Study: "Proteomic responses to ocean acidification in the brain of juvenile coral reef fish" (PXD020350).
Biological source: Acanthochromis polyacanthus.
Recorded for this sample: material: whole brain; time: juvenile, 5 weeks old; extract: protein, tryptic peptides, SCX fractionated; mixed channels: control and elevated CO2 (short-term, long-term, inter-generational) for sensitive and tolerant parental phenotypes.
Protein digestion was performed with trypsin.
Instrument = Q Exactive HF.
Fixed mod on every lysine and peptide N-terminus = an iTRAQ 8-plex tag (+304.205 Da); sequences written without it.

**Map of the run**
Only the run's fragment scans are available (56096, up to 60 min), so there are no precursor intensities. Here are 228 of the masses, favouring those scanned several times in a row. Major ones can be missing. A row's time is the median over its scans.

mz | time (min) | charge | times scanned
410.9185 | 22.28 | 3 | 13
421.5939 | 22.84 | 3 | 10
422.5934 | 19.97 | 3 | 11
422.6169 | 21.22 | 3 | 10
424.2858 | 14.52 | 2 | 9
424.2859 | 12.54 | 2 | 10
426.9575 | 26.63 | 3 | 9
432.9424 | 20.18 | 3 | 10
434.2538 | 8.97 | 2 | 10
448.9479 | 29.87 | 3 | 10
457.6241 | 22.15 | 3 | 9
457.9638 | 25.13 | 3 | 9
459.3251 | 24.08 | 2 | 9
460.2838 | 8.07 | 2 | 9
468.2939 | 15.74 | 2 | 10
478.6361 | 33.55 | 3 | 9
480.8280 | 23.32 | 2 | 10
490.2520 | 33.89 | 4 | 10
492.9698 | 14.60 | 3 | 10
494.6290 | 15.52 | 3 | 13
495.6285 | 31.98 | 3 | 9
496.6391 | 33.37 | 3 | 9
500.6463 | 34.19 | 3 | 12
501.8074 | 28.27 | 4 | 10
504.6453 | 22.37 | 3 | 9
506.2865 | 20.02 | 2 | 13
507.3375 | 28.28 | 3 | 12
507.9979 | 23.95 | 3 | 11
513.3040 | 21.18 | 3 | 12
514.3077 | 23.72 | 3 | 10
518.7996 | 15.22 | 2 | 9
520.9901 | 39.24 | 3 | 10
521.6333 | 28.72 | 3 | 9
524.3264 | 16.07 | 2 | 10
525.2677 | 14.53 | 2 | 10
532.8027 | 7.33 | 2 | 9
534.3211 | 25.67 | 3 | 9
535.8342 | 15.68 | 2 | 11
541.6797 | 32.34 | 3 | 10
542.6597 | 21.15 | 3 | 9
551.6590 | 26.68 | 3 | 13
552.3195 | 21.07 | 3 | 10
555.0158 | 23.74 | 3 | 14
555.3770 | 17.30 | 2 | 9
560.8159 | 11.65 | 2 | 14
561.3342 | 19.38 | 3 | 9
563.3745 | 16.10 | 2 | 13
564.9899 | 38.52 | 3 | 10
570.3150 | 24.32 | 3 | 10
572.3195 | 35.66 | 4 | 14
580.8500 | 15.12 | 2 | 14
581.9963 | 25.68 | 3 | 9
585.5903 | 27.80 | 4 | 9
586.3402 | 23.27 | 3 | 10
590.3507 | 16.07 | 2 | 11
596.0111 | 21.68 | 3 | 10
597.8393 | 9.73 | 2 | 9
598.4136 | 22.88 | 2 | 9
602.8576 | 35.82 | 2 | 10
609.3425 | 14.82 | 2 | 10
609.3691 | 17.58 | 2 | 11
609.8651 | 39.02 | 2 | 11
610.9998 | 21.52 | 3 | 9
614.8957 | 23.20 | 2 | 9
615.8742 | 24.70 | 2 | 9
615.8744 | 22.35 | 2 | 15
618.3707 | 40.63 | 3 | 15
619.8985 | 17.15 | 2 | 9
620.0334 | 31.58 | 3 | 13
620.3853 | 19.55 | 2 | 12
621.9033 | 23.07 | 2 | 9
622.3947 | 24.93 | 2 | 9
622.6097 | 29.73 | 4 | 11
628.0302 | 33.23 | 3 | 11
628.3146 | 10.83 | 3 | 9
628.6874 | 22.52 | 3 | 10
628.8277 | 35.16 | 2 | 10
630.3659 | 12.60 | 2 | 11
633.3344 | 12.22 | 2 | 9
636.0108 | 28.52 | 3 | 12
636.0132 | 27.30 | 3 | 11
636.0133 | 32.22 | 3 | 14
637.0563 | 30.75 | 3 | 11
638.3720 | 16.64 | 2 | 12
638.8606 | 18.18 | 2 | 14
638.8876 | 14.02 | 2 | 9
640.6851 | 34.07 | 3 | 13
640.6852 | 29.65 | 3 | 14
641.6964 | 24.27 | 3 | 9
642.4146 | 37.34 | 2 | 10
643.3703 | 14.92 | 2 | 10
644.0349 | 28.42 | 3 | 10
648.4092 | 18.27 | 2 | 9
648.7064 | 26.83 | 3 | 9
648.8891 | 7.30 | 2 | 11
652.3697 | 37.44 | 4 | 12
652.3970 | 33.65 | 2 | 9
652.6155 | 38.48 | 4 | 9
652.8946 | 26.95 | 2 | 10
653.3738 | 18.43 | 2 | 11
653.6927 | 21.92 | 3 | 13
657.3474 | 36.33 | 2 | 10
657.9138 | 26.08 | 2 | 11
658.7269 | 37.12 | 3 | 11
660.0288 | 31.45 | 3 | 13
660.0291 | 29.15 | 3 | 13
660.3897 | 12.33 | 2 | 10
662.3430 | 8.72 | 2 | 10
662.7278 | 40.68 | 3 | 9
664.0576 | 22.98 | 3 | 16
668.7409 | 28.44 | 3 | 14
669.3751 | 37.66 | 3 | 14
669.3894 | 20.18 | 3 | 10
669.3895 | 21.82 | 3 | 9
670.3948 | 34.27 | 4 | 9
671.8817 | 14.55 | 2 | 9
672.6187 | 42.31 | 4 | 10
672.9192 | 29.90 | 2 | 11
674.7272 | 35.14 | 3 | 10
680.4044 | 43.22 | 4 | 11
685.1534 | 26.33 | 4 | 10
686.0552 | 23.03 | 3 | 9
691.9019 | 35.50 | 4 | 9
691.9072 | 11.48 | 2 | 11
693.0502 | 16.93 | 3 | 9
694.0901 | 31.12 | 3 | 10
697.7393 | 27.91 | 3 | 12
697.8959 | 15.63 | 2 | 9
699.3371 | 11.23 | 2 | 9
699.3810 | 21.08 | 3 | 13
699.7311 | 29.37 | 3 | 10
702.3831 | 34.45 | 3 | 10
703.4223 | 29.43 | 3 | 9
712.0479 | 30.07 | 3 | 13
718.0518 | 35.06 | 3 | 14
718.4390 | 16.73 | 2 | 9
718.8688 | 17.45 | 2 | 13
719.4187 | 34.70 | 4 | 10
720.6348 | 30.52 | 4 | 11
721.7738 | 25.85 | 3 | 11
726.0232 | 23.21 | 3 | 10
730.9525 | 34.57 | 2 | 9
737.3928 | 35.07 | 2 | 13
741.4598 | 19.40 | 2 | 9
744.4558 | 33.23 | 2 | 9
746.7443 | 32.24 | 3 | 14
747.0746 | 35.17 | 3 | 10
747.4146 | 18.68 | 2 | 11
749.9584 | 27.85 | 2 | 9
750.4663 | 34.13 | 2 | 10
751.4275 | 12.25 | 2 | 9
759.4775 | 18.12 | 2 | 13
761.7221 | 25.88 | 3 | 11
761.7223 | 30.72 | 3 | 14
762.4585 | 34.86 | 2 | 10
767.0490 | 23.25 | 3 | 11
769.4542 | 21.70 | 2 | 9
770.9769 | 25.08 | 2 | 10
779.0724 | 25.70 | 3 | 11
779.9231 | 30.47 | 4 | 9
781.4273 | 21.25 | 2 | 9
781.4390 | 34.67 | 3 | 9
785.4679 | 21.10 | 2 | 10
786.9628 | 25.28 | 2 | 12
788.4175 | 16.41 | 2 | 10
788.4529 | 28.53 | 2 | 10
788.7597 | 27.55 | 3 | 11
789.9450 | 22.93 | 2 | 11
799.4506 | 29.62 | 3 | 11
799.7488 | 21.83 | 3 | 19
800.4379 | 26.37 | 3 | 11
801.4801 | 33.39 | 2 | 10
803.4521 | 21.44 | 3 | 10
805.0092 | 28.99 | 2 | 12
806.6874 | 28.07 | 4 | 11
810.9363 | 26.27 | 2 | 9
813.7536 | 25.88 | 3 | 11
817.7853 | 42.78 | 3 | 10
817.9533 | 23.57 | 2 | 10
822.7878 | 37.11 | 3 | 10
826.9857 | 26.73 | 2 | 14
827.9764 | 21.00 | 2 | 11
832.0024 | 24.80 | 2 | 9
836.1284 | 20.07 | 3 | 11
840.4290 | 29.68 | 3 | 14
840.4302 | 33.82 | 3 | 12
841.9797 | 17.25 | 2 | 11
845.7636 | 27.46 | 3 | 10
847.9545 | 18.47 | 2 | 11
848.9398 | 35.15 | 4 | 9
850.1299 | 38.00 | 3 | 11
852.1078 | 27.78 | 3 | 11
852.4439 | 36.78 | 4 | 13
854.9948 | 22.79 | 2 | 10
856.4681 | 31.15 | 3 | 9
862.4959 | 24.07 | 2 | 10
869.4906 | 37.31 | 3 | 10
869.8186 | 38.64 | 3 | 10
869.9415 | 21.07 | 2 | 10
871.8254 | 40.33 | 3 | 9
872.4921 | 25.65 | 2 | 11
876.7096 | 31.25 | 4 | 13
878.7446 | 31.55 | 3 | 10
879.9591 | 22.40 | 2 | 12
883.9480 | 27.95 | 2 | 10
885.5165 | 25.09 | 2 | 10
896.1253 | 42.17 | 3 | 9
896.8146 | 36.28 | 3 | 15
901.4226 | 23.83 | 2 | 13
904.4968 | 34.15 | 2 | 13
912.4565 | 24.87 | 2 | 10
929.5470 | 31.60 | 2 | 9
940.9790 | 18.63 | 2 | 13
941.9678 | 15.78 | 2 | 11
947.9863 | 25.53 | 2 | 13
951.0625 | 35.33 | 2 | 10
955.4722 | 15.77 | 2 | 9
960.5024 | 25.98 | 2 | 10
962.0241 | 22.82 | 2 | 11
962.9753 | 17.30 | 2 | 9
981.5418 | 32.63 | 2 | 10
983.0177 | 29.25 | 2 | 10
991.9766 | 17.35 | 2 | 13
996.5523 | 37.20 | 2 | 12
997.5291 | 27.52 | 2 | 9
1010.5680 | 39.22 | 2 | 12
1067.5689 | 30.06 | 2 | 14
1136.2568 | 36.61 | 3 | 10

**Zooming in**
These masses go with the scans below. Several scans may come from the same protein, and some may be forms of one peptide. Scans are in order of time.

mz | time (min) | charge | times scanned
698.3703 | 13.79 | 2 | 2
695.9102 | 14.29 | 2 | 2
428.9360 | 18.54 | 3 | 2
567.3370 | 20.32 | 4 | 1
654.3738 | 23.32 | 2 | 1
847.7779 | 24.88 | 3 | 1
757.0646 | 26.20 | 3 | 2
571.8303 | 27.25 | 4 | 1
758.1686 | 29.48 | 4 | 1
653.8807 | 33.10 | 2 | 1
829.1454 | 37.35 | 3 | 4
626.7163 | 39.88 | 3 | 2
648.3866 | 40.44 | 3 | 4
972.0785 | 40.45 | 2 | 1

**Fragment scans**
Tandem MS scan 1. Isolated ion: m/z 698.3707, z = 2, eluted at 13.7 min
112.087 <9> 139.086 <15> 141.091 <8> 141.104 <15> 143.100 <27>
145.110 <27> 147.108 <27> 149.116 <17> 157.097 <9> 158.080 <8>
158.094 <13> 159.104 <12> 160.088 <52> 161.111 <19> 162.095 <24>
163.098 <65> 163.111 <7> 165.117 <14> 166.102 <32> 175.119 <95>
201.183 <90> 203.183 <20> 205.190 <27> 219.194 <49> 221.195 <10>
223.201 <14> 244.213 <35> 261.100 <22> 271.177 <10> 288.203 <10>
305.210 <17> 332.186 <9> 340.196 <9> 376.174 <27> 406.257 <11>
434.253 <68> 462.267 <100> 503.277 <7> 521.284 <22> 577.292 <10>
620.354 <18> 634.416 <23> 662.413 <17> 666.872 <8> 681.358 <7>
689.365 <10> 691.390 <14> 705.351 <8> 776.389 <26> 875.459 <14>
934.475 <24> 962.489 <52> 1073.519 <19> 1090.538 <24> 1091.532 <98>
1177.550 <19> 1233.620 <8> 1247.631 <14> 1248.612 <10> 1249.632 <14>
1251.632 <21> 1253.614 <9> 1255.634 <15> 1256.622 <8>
Peaks accounted for:
112.09: Imm-R-NH3
158.09: y1-NH3
175.12: y1
271.18: y2-NH3
288.20: y2
305.21: whole tag
406.26: a1
434.25: b1
462.27: y4
503.28: b2-H2O
521.28: b2
577.29: y5
620.35: b3
689.37: precursor-H2O++
691.39: b4
705.35: y6
776.39: y7
875.46: y8
934.48: b6
962.49: y9
1090.54: b8-H2O
Ranked matches: {"ESVAQDSSLR": "99%"}

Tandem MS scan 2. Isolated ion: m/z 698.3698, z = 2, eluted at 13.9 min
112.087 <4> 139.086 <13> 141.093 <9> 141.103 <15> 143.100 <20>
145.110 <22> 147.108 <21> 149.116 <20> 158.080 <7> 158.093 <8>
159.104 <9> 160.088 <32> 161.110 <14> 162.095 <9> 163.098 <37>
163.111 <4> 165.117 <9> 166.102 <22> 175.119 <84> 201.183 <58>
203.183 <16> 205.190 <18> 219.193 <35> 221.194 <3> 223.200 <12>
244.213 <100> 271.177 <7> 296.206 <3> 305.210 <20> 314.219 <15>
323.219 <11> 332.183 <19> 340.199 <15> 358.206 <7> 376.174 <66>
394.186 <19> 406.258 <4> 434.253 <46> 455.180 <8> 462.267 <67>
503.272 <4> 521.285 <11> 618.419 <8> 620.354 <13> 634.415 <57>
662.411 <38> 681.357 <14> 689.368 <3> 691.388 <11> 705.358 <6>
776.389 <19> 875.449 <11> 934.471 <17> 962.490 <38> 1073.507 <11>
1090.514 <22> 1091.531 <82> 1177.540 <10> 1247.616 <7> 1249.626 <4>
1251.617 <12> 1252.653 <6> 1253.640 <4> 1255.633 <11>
The same precursor as scan 1 and at about the same time. The peaks in common include scan 1's b4, b6, y1, y4, y6, y7, y8 and y9.
Peaks accounted for:
112.09: Imm-R-NH3
158.09: y1-NH3
175.12: y1
271.18: y2-NH3
305.21: whole tag
358.21: y3-NH3
406.26: a1
434.25: b1
462.27: y4
503.27: b2-H2O
521.29: b2
620.35: b3
689.37: precursor-H2O++
691.39: b4
705.36: y6
776.39: y7
875.45: y8
934.47: b6
962.49: y9
1090.51: b8-H2O
1091.53: b8-NH3
Ranked matches: {"ESVAQDSSLR": "99%"}

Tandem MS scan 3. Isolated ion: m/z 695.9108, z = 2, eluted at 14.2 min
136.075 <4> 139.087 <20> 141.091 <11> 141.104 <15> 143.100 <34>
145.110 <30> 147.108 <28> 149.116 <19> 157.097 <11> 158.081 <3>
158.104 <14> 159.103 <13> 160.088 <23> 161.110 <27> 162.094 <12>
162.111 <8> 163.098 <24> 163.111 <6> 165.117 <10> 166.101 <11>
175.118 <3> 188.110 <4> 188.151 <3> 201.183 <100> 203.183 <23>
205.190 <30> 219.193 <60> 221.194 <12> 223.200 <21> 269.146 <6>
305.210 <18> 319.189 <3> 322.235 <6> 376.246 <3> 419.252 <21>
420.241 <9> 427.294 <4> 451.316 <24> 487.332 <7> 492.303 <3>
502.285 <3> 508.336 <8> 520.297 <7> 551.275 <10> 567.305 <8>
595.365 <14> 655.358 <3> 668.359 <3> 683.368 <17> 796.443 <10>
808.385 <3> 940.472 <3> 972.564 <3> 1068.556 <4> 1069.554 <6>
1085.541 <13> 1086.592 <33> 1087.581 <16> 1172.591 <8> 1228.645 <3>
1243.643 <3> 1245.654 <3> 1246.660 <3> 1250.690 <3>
Peaks accounted for:
136.08: Imm-Y
305.21: whole tag
419.25: b1
451.32: y1
492.30: a2
502.29: b2-H2O
508.34: y2
520.30: b2
595.37: y3
655.36: a3
683.37: b3
796.44: b4
972.56: y6
Ranked matches: {"NTYISGK": "90%"}

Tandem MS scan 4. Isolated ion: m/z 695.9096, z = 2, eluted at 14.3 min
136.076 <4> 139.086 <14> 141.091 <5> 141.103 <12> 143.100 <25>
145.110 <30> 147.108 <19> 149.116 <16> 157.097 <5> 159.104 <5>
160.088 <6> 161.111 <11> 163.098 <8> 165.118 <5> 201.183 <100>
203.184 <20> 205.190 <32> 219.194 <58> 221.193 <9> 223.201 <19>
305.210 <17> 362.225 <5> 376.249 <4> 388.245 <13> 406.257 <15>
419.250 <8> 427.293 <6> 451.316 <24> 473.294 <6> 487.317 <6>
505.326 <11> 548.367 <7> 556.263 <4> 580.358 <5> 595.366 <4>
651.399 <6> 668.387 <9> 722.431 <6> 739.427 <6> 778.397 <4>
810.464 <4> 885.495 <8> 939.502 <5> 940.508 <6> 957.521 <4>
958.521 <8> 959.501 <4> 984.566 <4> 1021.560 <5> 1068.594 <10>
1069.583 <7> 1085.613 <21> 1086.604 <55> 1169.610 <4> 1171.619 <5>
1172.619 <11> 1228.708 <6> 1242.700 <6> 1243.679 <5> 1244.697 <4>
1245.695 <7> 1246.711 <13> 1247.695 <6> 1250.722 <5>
Peaks accounted for:
136.08: Imm-Y
305.21: whole tag
406.26: b1
451.32: y1
487.32: b2-H2O
505.33: b2
580.36: y2
651.40: y3
668.39: b3
722.43: y4
739.43: b4
810.46: b5
885.50: y5
939.50: b6
940.51: b6 isotope
984.57: y6
Ranked matches: {"TVYAAEK with an M+1 precursor": "90%"}

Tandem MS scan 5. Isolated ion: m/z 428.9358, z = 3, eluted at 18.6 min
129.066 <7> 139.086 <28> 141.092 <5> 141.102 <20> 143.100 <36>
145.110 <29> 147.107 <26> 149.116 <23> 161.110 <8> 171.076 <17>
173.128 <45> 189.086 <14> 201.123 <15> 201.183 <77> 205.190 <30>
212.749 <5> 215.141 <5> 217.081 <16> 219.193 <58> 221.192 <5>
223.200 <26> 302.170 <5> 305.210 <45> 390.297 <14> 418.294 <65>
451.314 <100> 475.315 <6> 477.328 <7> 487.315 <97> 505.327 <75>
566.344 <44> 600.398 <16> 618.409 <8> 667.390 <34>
Peaks accounted for: nothing assigned
Ranked matches: unidentified

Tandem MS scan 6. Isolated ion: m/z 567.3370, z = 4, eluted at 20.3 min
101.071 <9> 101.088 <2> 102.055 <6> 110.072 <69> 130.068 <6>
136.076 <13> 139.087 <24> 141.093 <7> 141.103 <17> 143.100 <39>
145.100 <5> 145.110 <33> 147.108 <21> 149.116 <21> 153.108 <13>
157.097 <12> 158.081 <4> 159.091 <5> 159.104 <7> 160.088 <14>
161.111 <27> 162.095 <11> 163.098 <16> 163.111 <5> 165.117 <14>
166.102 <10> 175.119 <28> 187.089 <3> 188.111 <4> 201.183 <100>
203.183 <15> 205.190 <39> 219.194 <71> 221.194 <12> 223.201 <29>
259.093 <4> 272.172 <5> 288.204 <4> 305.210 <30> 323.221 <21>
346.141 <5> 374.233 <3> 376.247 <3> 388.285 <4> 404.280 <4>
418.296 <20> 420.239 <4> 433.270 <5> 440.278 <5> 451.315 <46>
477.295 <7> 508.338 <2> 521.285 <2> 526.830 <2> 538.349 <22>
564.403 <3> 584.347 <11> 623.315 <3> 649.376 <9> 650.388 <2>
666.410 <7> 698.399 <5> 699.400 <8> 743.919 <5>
Peaks accounted for: nothing assigned
Ranked matches: no peptide assigned

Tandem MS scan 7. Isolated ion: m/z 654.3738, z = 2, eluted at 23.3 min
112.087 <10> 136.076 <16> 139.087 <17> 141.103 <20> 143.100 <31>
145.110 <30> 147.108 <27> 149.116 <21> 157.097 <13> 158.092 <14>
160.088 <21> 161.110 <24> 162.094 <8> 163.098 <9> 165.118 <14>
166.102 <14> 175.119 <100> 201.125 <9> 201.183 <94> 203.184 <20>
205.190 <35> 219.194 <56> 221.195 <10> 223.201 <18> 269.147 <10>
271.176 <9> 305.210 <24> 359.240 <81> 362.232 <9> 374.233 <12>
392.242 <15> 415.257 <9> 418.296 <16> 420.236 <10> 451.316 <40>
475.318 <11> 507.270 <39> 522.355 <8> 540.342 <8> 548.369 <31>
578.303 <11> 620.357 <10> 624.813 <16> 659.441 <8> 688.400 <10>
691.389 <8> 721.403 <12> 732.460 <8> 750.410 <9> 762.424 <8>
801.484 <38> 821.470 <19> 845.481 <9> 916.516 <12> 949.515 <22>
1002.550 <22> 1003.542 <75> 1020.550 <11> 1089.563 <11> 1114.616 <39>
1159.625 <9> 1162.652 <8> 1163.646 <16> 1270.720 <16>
Peaks accounted for:
112.09: Imm-R-NH3
158.09: y1-NH3
175.12: y1
271.18: y2-NH3
359.24: y3
392.24: b1
507.27: b2
620.36: b3
688.40: y6
721.40: b4
801.48: y7
916.52: y8
949.52: b6
1002.55: b7-H2O
1020.55: b7
Ranked matches: {"SDLTIDAIR": "99%"}

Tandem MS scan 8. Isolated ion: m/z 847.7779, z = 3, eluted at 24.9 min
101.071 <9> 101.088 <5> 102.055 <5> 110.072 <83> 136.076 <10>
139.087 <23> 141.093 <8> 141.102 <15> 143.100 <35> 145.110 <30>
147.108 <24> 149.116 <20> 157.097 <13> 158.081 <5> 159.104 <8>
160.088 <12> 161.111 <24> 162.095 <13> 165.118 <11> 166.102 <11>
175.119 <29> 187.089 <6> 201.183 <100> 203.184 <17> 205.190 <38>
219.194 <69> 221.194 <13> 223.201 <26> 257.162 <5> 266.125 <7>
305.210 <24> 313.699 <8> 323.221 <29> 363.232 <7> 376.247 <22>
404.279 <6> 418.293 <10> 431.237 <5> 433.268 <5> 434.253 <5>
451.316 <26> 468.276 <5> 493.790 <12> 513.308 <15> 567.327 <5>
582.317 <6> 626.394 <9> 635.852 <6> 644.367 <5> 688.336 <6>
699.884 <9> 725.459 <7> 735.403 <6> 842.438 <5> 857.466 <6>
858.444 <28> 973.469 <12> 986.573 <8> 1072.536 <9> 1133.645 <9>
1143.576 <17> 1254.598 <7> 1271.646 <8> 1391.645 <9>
Peaks accounted for:
101.07: Imm-Q
102.06: Imm-E
110.07: Imm-H
175.12: y1
257.16: b2++
305.21: whole tag
313.70: b3++
363.23: b4++
376.25: b1
431.24: y3
493.79: b6++
513.31: b2
567.33: b7++
626.39: b3
635.85: b8++
688.34: y5
699.88: b9++
725.46: b4
735.40: b10++
858.44: y7
973.47: y8
986.57: b6
1072.54: y9
1133.65: b7
1143.58: y10
1254.60: y11-NH3
1271.65: y11
Ranked matches: {"AHIVFNFHQAVDGIQEQQR": "99%"}

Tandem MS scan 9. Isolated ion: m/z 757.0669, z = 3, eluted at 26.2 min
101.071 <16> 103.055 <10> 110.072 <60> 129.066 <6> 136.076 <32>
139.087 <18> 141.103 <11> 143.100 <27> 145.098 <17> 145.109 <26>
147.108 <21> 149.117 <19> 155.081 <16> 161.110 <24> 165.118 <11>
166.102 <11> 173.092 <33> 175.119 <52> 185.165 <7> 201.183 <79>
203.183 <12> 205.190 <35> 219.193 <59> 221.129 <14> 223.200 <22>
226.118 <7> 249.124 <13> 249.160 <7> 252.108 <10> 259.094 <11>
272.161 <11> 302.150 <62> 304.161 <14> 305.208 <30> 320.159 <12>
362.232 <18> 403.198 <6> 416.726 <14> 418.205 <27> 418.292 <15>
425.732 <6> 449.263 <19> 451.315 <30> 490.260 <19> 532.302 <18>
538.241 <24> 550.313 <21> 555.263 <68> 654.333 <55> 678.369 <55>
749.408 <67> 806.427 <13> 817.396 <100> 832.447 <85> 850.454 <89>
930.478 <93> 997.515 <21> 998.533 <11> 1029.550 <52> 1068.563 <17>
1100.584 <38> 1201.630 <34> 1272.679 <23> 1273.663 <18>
Peaks accounted for:
101.07: Imm-Q
110.07: Imm-H
136.08: Imm-Y
145.10: AT-CO internal
155.08: AT-H2O internal
173.09: AT internal
175.12: y1
221.13: TF-CO internal
249.12: TF internal
252.11: HN internal
272.16: TAV internal
302.15: ATF-H2O internal
304.16: y2
320.16: ATF internal
362.23: b1
418.21: y3
449.26: b2
532.30: b3-H2O
538.24: y4-NH3
550.31: b3
555.26: y4
654.33: y5
678.37: b4
749.41: b5
817.40: y6
832.45: b6-H2O
850.45: b6
930.48: y7
997.52: b7
1029.55: y8
1068.56: b8
1100.58: y9
1201.63: y10
1272.68: y11
Ranked matches: {"GSTQATFATAVLYVHNER": "99%"}

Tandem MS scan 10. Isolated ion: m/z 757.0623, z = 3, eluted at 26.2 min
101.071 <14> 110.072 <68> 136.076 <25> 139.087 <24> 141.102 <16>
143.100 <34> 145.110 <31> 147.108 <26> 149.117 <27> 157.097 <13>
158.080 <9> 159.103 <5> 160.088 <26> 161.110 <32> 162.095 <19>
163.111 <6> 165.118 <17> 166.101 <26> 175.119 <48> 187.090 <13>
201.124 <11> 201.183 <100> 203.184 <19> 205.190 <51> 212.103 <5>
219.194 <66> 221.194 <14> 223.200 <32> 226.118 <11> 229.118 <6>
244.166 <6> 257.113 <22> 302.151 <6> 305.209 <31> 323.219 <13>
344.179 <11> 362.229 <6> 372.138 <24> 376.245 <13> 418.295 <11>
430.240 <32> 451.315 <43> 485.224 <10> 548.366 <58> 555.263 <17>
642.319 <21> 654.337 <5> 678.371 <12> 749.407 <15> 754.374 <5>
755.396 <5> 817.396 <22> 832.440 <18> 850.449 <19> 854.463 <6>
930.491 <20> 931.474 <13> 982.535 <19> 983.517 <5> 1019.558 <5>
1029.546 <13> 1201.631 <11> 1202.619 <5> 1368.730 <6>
The same precursor as scan 9 and at about the same time. Recurring here: that scan's b5, b6, y1, y4, y5, y6, y8 and y10.
Peaks accounted for:
101.07: Imm-Q
110.07: Imm-H
136.08: Imm-Y
175.12: y1
362.23: b1
555.26: y4
654.34: y5
678.37: b4
749.41: b5
817.40: y6
832.44: b6-H2O
850.45: b6
983.52: b16++
1029.55: y8
1201.63: y10
Ranked matches: {"GSTQATFATAVLYVHNER": "90%"}

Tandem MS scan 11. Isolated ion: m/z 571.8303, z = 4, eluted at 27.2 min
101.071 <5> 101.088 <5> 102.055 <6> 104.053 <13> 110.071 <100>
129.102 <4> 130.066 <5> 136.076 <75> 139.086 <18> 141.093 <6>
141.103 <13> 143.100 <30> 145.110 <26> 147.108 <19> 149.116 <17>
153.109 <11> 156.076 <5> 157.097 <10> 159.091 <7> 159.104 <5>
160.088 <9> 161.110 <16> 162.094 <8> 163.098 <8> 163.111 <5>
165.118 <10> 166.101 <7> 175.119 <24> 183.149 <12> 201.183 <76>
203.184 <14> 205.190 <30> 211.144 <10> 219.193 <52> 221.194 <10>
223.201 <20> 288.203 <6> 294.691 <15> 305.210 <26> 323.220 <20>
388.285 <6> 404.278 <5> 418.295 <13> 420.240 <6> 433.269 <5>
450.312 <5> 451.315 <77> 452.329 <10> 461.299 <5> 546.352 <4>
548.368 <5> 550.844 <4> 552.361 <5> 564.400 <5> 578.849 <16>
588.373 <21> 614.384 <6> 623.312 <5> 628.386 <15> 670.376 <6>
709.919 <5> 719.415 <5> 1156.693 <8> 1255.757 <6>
Peaks accounted for:
104.05: Imm-M
110.07: Imm-H
136.08: Imm-Y
294.69: y2++
305.21: whole tag
418.30: b1
451.32: y1
578.85: b8++
588.37: y2
628.39: b9++
709.92: b10++
719.42: y3
1156.69: b8
1255.76: b9
Ranked matches: {"LRPLVTDGVYFMHK": "99%"}

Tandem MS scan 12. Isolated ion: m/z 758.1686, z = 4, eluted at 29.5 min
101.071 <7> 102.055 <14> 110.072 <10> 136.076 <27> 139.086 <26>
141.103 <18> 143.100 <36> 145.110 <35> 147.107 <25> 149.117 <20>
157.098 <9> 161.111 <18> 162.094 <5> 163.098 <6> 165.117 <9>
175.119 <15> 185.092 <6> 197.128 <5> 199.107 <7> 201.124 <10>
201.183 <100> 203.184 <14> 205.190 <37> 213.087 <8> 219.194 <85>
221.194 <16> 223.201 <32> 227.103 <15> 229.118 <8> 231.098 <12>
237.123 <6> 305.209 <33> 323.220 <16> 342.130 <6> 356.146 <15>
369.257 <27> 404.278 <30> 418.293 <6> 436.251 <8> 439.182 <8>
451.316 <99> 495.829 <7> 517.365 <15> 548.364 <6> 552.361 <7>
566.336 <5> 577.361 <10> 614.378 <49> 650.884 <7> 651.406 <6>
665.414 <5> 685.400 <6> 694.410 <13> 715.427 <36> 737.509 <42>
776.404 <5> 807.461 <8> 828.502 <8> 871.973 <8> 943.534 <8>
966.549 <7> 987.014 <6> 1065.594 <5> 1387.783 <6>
Peaks accounted for:
102.06: Imm-E
136.08: Imm-Y
305.21: whole tag
356.15: PEE internal
369.26: b1++
451.32: y1
495.83: b4++
577.36: b5++
614.38: y2
685.40: b7-H2O++
694.41: b7++
715.43: y3
737.51: b1
807.46: b9++
828.50: y4
871.97: b10++
943.53: y5
987.01: b12++
Ranked matches: {"KPGVYFSPEETELDLTYK with an M+1 precursor": "99%"}

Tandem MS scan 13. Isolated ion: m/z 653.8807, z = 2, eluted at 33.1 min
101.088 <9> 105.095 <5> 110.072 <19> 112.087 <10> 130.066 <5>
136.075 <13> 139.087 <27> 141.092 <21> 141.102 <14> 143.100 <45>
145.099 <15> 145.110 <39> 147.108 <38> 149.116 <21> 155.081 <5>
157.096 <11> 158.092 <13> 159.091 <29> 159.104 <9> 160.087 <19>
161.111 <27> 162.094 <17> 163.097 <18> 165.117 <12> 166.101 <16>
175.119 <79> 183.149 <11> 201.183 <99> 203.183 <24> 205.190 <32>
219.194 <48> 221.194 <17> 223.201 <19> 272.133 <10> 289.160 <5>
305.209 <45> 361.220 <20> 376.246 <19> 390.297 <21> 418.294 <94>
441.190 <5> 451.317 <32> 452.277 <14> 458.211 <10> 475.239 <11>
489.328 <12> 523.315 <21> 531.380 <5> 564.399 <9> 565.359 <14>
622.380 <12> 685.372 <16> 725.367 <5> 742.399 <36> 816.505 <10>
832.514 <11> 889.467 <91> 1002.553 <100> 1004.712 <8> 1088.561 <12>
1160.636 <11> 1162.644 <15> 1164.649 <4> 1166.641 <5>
Peaks accounted for:
112.09: Imm-R-NH3
158.09: y1-NH3
159.09: Imm-W
175.12: y1
272.13: y2-NH3
289.16: y2
305.21: whole tag
390.30: a1
418.29: b1
458.21: y3-NH3
475.24: y3
565.36: b2
622.38: b3
685.37: y5
725.37: y6-NH3
742.40: y6
832.51: b5
889.47: y7
Ranked matches: {"IFGPIWNR": "99%"}

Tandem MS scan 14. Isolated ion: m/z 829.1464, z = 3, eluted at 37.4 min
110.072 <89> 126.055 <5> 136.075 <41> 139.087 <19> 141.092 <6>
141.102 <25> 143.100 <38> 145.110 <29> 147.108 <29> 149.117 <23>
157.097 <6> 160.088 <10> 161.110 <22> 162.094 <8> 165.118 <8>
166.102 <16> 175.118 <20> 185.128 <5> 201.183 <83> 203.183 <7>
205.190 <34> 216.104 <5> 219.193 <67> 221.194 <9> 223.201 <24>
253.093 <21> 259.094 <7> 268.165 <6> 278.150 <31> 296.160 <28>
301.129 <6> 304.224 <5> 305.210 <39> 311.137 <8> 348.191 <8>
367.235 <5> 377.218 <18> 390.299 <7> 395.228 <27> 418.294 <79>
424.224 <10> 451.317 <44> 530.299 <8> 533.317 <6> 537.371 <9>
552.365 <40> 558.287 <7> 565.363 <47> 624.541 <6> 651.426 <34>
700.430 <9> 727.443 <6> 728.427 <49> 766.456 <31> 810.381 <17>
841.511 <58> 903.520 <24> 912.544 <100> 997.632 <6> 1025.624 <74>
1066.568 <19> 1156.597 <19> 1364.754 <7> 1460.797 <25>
Peaks accounted for:
110.07: Imm-H
136.08: Imm-Y
185.13: LA internal
253.09: HD internal
278.15: PPT-H2O internal
296.16: PPT internal
301.13: YH internal
305.21: whole tag
311.14: FY internal
348.19: YLA internal
390.30: a1
395.23: PPTV internal
418.29: b1
424.22: FYL internal
451.32: y1
537.37: a2
552.37: y2
558.29: PPTVY internal
565.36: b2
651.43: y3
700.43: a3
728.43: b3
766.46: y4
841.51: b4
903.52: y5
912.54: b5
997.63: a6
1025.62: b6
1066.57: y6
1460.80: y10
Ranked matches: {"LFYLALPPTVYHDVTK": "99%"}

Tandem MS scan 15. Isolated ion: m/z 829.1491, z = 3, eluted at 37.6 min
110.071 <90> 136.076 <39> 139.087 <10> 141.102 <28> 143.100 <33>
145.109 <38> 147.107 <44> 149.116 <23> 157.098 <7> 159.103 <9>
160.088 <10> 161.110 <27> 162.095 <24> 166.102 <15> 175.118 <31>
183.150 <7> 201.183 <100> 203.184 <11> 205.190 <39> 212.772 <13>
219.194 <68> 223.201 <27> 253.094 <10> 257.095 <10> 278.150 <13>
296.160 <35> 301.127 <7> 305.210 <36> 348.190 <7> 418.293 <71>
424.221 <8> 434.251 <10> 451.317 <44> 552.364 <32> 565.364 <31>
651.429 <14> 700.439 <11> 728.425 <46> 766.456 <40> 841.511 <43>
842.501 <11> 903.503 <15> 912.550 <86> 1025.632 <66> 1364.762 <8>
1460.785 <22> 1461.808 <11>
The same precursor as scan 14 and at about the same time. The peaks in common include scan 14's b5, b6, y1, y2, y3, y4, y5 and y10.
Peaks accounted for:
110.07: Imm-H
136.08: Imm-Y
253.09: HD internal
278.15: PPT-H2O internal
296.16: PPT internal
301.13: YH internal
305.21: whole tag
348.19: YLA internal
418.29: b1
424.22: FYL internal
451.32: y1
552.36: y2
565.36: b2
651.43: y3
700.44: a3
728.43: b3
766.46: y4
841.51: b4
903.50: y5
912.55: b5
1025.63: b6
1460.79: y10
Ranked matches: {"LFYLALPPTVYHDVTK": "99%"}

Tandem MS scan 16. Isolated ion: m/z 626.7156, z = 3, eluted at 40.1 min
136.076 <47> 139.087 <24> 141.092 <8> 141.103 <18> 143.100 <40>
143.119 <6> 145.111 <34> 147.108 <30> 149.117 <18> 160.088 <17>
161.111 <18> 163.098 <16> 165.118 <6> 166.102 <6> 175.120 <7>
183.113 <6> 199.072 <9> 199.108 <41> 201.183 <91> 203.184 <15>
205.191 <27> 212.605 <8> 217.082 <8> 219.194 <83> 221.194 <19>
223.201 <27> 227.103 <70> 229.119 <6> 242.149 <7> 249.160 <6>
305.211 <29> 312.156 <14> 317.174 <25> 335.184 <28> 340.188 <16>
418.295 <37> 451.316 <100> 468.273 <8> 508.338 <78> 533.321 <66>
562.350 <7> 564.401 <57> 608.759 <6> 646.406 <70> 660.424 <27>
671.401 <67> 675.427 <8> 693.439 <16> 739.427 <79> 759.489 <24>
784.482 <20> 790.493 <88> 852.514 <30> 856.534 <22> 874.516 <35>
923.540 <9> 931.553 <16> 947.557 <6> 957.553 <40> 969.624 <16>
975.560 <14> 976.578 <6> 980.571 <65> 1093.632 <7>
Peaks accounted for:
305.21: whole tag
340.19: LPE internal
418.30: b1
451.32: y1
533.32: b2
564.40: y2
646.41: b3
675.43: y3-H2O
693.44: y3
759.49: b4
790.49: y4
874.52: b5
957.55: b6-H2O
975.56: b6
Ranked matches: {"LDILDTLPEIK": "99%"}
Probably co-isolated: YSALIAGIIYGK/3 at m/z 626.38, with y2 508.34, y3 671.40, b4 739.43, y4 784.48, b5 852.51, b7 980.57

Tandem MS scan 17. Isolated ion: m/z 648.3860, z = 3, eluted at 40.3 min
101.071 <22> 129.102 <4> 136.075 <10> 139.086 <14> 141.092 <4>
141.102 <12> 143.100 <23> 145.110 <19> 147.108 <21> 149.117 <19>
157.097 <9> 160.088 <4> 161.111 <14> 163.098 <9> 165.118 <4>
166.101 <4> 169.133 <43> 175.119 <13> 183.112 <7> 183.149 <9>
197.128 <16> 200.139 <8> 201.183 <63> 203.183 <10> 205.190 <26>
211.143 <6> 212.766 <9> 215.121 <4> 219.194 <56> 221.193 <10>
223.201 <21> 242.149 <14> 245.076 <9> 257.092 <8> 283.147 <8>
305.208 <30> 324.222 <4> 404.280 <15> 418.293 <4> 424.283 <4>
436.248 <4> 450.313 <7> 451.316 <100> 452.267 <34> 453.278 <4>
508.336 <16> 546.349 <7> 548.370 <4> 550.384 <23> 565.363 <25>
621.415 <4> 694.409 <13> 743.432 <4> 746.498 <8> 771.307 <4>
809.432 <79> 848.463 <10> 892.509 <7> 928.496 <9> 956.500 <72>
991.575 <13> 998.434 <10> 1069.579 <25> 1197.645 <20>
Peaks accounted for:
101.07: Imm-Q
324.22: y3++
424.28: a1
451.32: y1
550.38: y2
565.36: b2
694.41: b3
746.50: y4
809.43: b4
956.50: b5
1069.58: b6
1197.65: b7
Ranked matches: {"FIEDFLQVPVK": "99%"}

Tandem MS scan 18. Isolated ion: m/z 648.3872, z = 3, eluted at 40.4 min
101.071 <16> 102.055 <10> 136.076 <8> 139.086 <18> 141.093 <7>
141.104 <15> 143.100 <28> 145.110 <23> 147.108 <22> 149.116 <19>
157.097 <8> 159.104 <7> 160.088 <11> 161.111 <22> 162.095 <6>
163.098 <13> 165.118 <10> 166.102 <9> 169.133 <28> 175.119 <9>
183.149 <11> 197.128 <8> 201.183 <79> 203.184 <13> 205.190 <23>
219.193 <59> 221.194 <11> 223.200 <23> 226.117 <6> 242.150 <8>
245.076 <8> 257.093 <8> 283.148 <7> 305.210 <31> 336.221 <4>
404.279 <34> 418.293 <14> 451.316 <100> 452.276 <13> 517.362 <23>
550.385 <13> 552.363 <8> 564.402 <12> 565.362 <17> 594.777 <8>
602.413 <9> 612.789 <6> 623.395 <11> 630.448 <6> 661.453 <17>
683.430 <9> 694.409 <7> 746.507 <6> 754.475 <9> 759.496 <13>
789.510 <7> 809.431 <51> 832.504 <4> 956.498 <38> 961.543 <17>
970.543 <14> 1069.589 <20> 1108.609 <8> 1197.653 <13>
Same precursor as scan 17 and at about the same time. Recurring here: that scan's b3, b4, b5, b6, b7, y1, y2 and y4.
Peaks accounted for:
101.07: Imm-Q
102.06: Imm-E
305.21: whole tag
451.32: y1
452.28: b1
550.39: y2
565.36: b2
694.41: b3
746.51: y4
809.43: b4
956.50: b5
1069.59: b6
1197.65: b7
Ranked matches: {"FIEDFLQVPVK": "99%"}

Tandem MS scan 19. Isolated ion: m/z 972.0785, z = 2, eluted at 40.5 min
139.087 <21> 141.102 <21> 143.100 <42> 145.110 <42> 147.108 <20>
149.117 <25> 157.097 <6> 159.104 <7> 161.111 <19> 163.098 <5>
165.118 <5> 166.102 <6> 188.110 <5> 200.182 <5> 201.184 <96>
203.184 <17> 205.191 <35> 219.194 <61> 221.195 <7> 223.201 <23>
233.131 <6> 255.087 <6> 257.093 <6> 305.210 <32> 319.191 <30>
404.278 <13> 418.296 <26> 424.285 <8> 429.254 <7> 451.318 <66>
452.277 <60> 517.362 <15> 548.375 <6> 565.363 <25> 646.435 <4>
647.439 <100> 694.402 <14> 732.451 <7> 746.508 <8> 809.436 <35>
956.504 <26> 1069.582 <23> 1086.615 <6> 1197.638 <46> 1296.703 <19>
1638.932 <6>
Same neutral mass as scan 18, in a different charge state and at about the same time. The peaks in common include scan 18's b2, b3, b4, b5, b6, b7, y1 and y4.
Peaks accounted for:
305.21: whole tag
424.29: a1
451.32: y1
452.28: b1
565.36: b2
647.44: y3
694.40: b3
746.51: y4
809.44: b4
956.50: b5
1069.58: b6
1197.64: b7
1296.70: b8
Ranked matches: {"FIEDFLQVPVK": "99%"}

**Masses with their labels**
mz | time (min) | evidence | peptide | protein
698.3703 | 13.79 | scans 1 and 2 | ESVAQDSSLR | Adenylosuccinate synthetase (A0A3Q1G2L4)
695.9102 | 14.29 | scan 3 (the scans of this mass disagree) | NTYISGK | Glucose-6-phosphate 1-dehydrogenase (A0A3Q1F3Y8)
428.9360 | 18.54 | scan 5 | not assigned | -
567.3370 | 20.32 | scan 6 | not assigned | -
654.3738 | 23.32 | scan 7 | SDLTIDAIR | Glucose-6-phosphate 1-dehydrogenase (A0A3Q1F3Y8)
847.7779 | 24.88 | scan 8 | AHIVFNFHQAVDGIQEQQR | Adenylosuccinate synthetase (A0A3Q1G2L4)
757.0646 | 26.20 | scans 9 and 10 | GSTQATFATAVLYVHNER | Glucose-6-phosphate 1-dehydrogenase (A0A3Q1F3Y8)
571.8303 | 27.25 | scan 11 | LRPLVTDGVYFMHK | Adenylosuccinate synthetase (A0A3Q1G2L4)
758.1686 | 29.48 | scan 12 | KPGVYFSPEETELDLTYK with an M+1 precursor | Glucose-6-phosphate 1-dehydrogenase (A0A3Q1F3Y8)
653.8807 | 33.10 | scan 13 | IFGPIWNR | Glucose-6-phosphate 1-dehydrogenase (A0A3Q1F3Y8)
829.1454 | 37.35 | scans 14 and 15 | LFYLALPPTVYHDVTK | Glucose-6-phosphate 1-dehydrogenase (A0A3Q1F3Y8)
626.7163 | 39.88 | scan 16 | LDILDTLPEIK | Adenylosuccinate synthetase (A0A3Q1G2L4)
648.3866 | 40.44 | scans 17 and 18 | FIEDFLQVPVK | Adenylosuccinate synthetase (A0A3Q1G2L4)
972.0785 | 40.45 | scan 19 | FIEDFLQVPVK | Adenylosuccinate synthetase (A0A3Q1G2L4)

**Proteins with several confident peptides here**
- Scans 1, 2, 8, 11, 16, 17, 18 and 19: 5 peptides of Adenylosuccinate synthetase (A0A3Q1G2L4). These scans cover residues 29-38, 150-168, 244-257, 380-390 and 448-458 of its 473 residues.
- Scans 3, 7, 9, 10, 12, 13, 14 and 15: 6 peptides of Glucose-6-phosphate 1-dehydrogenase (A0A3Q1F3Y8). These scans cover residues 72-80, 104-110, 136-151, 219-226, 330-347 and 407-424 of its 530 residues.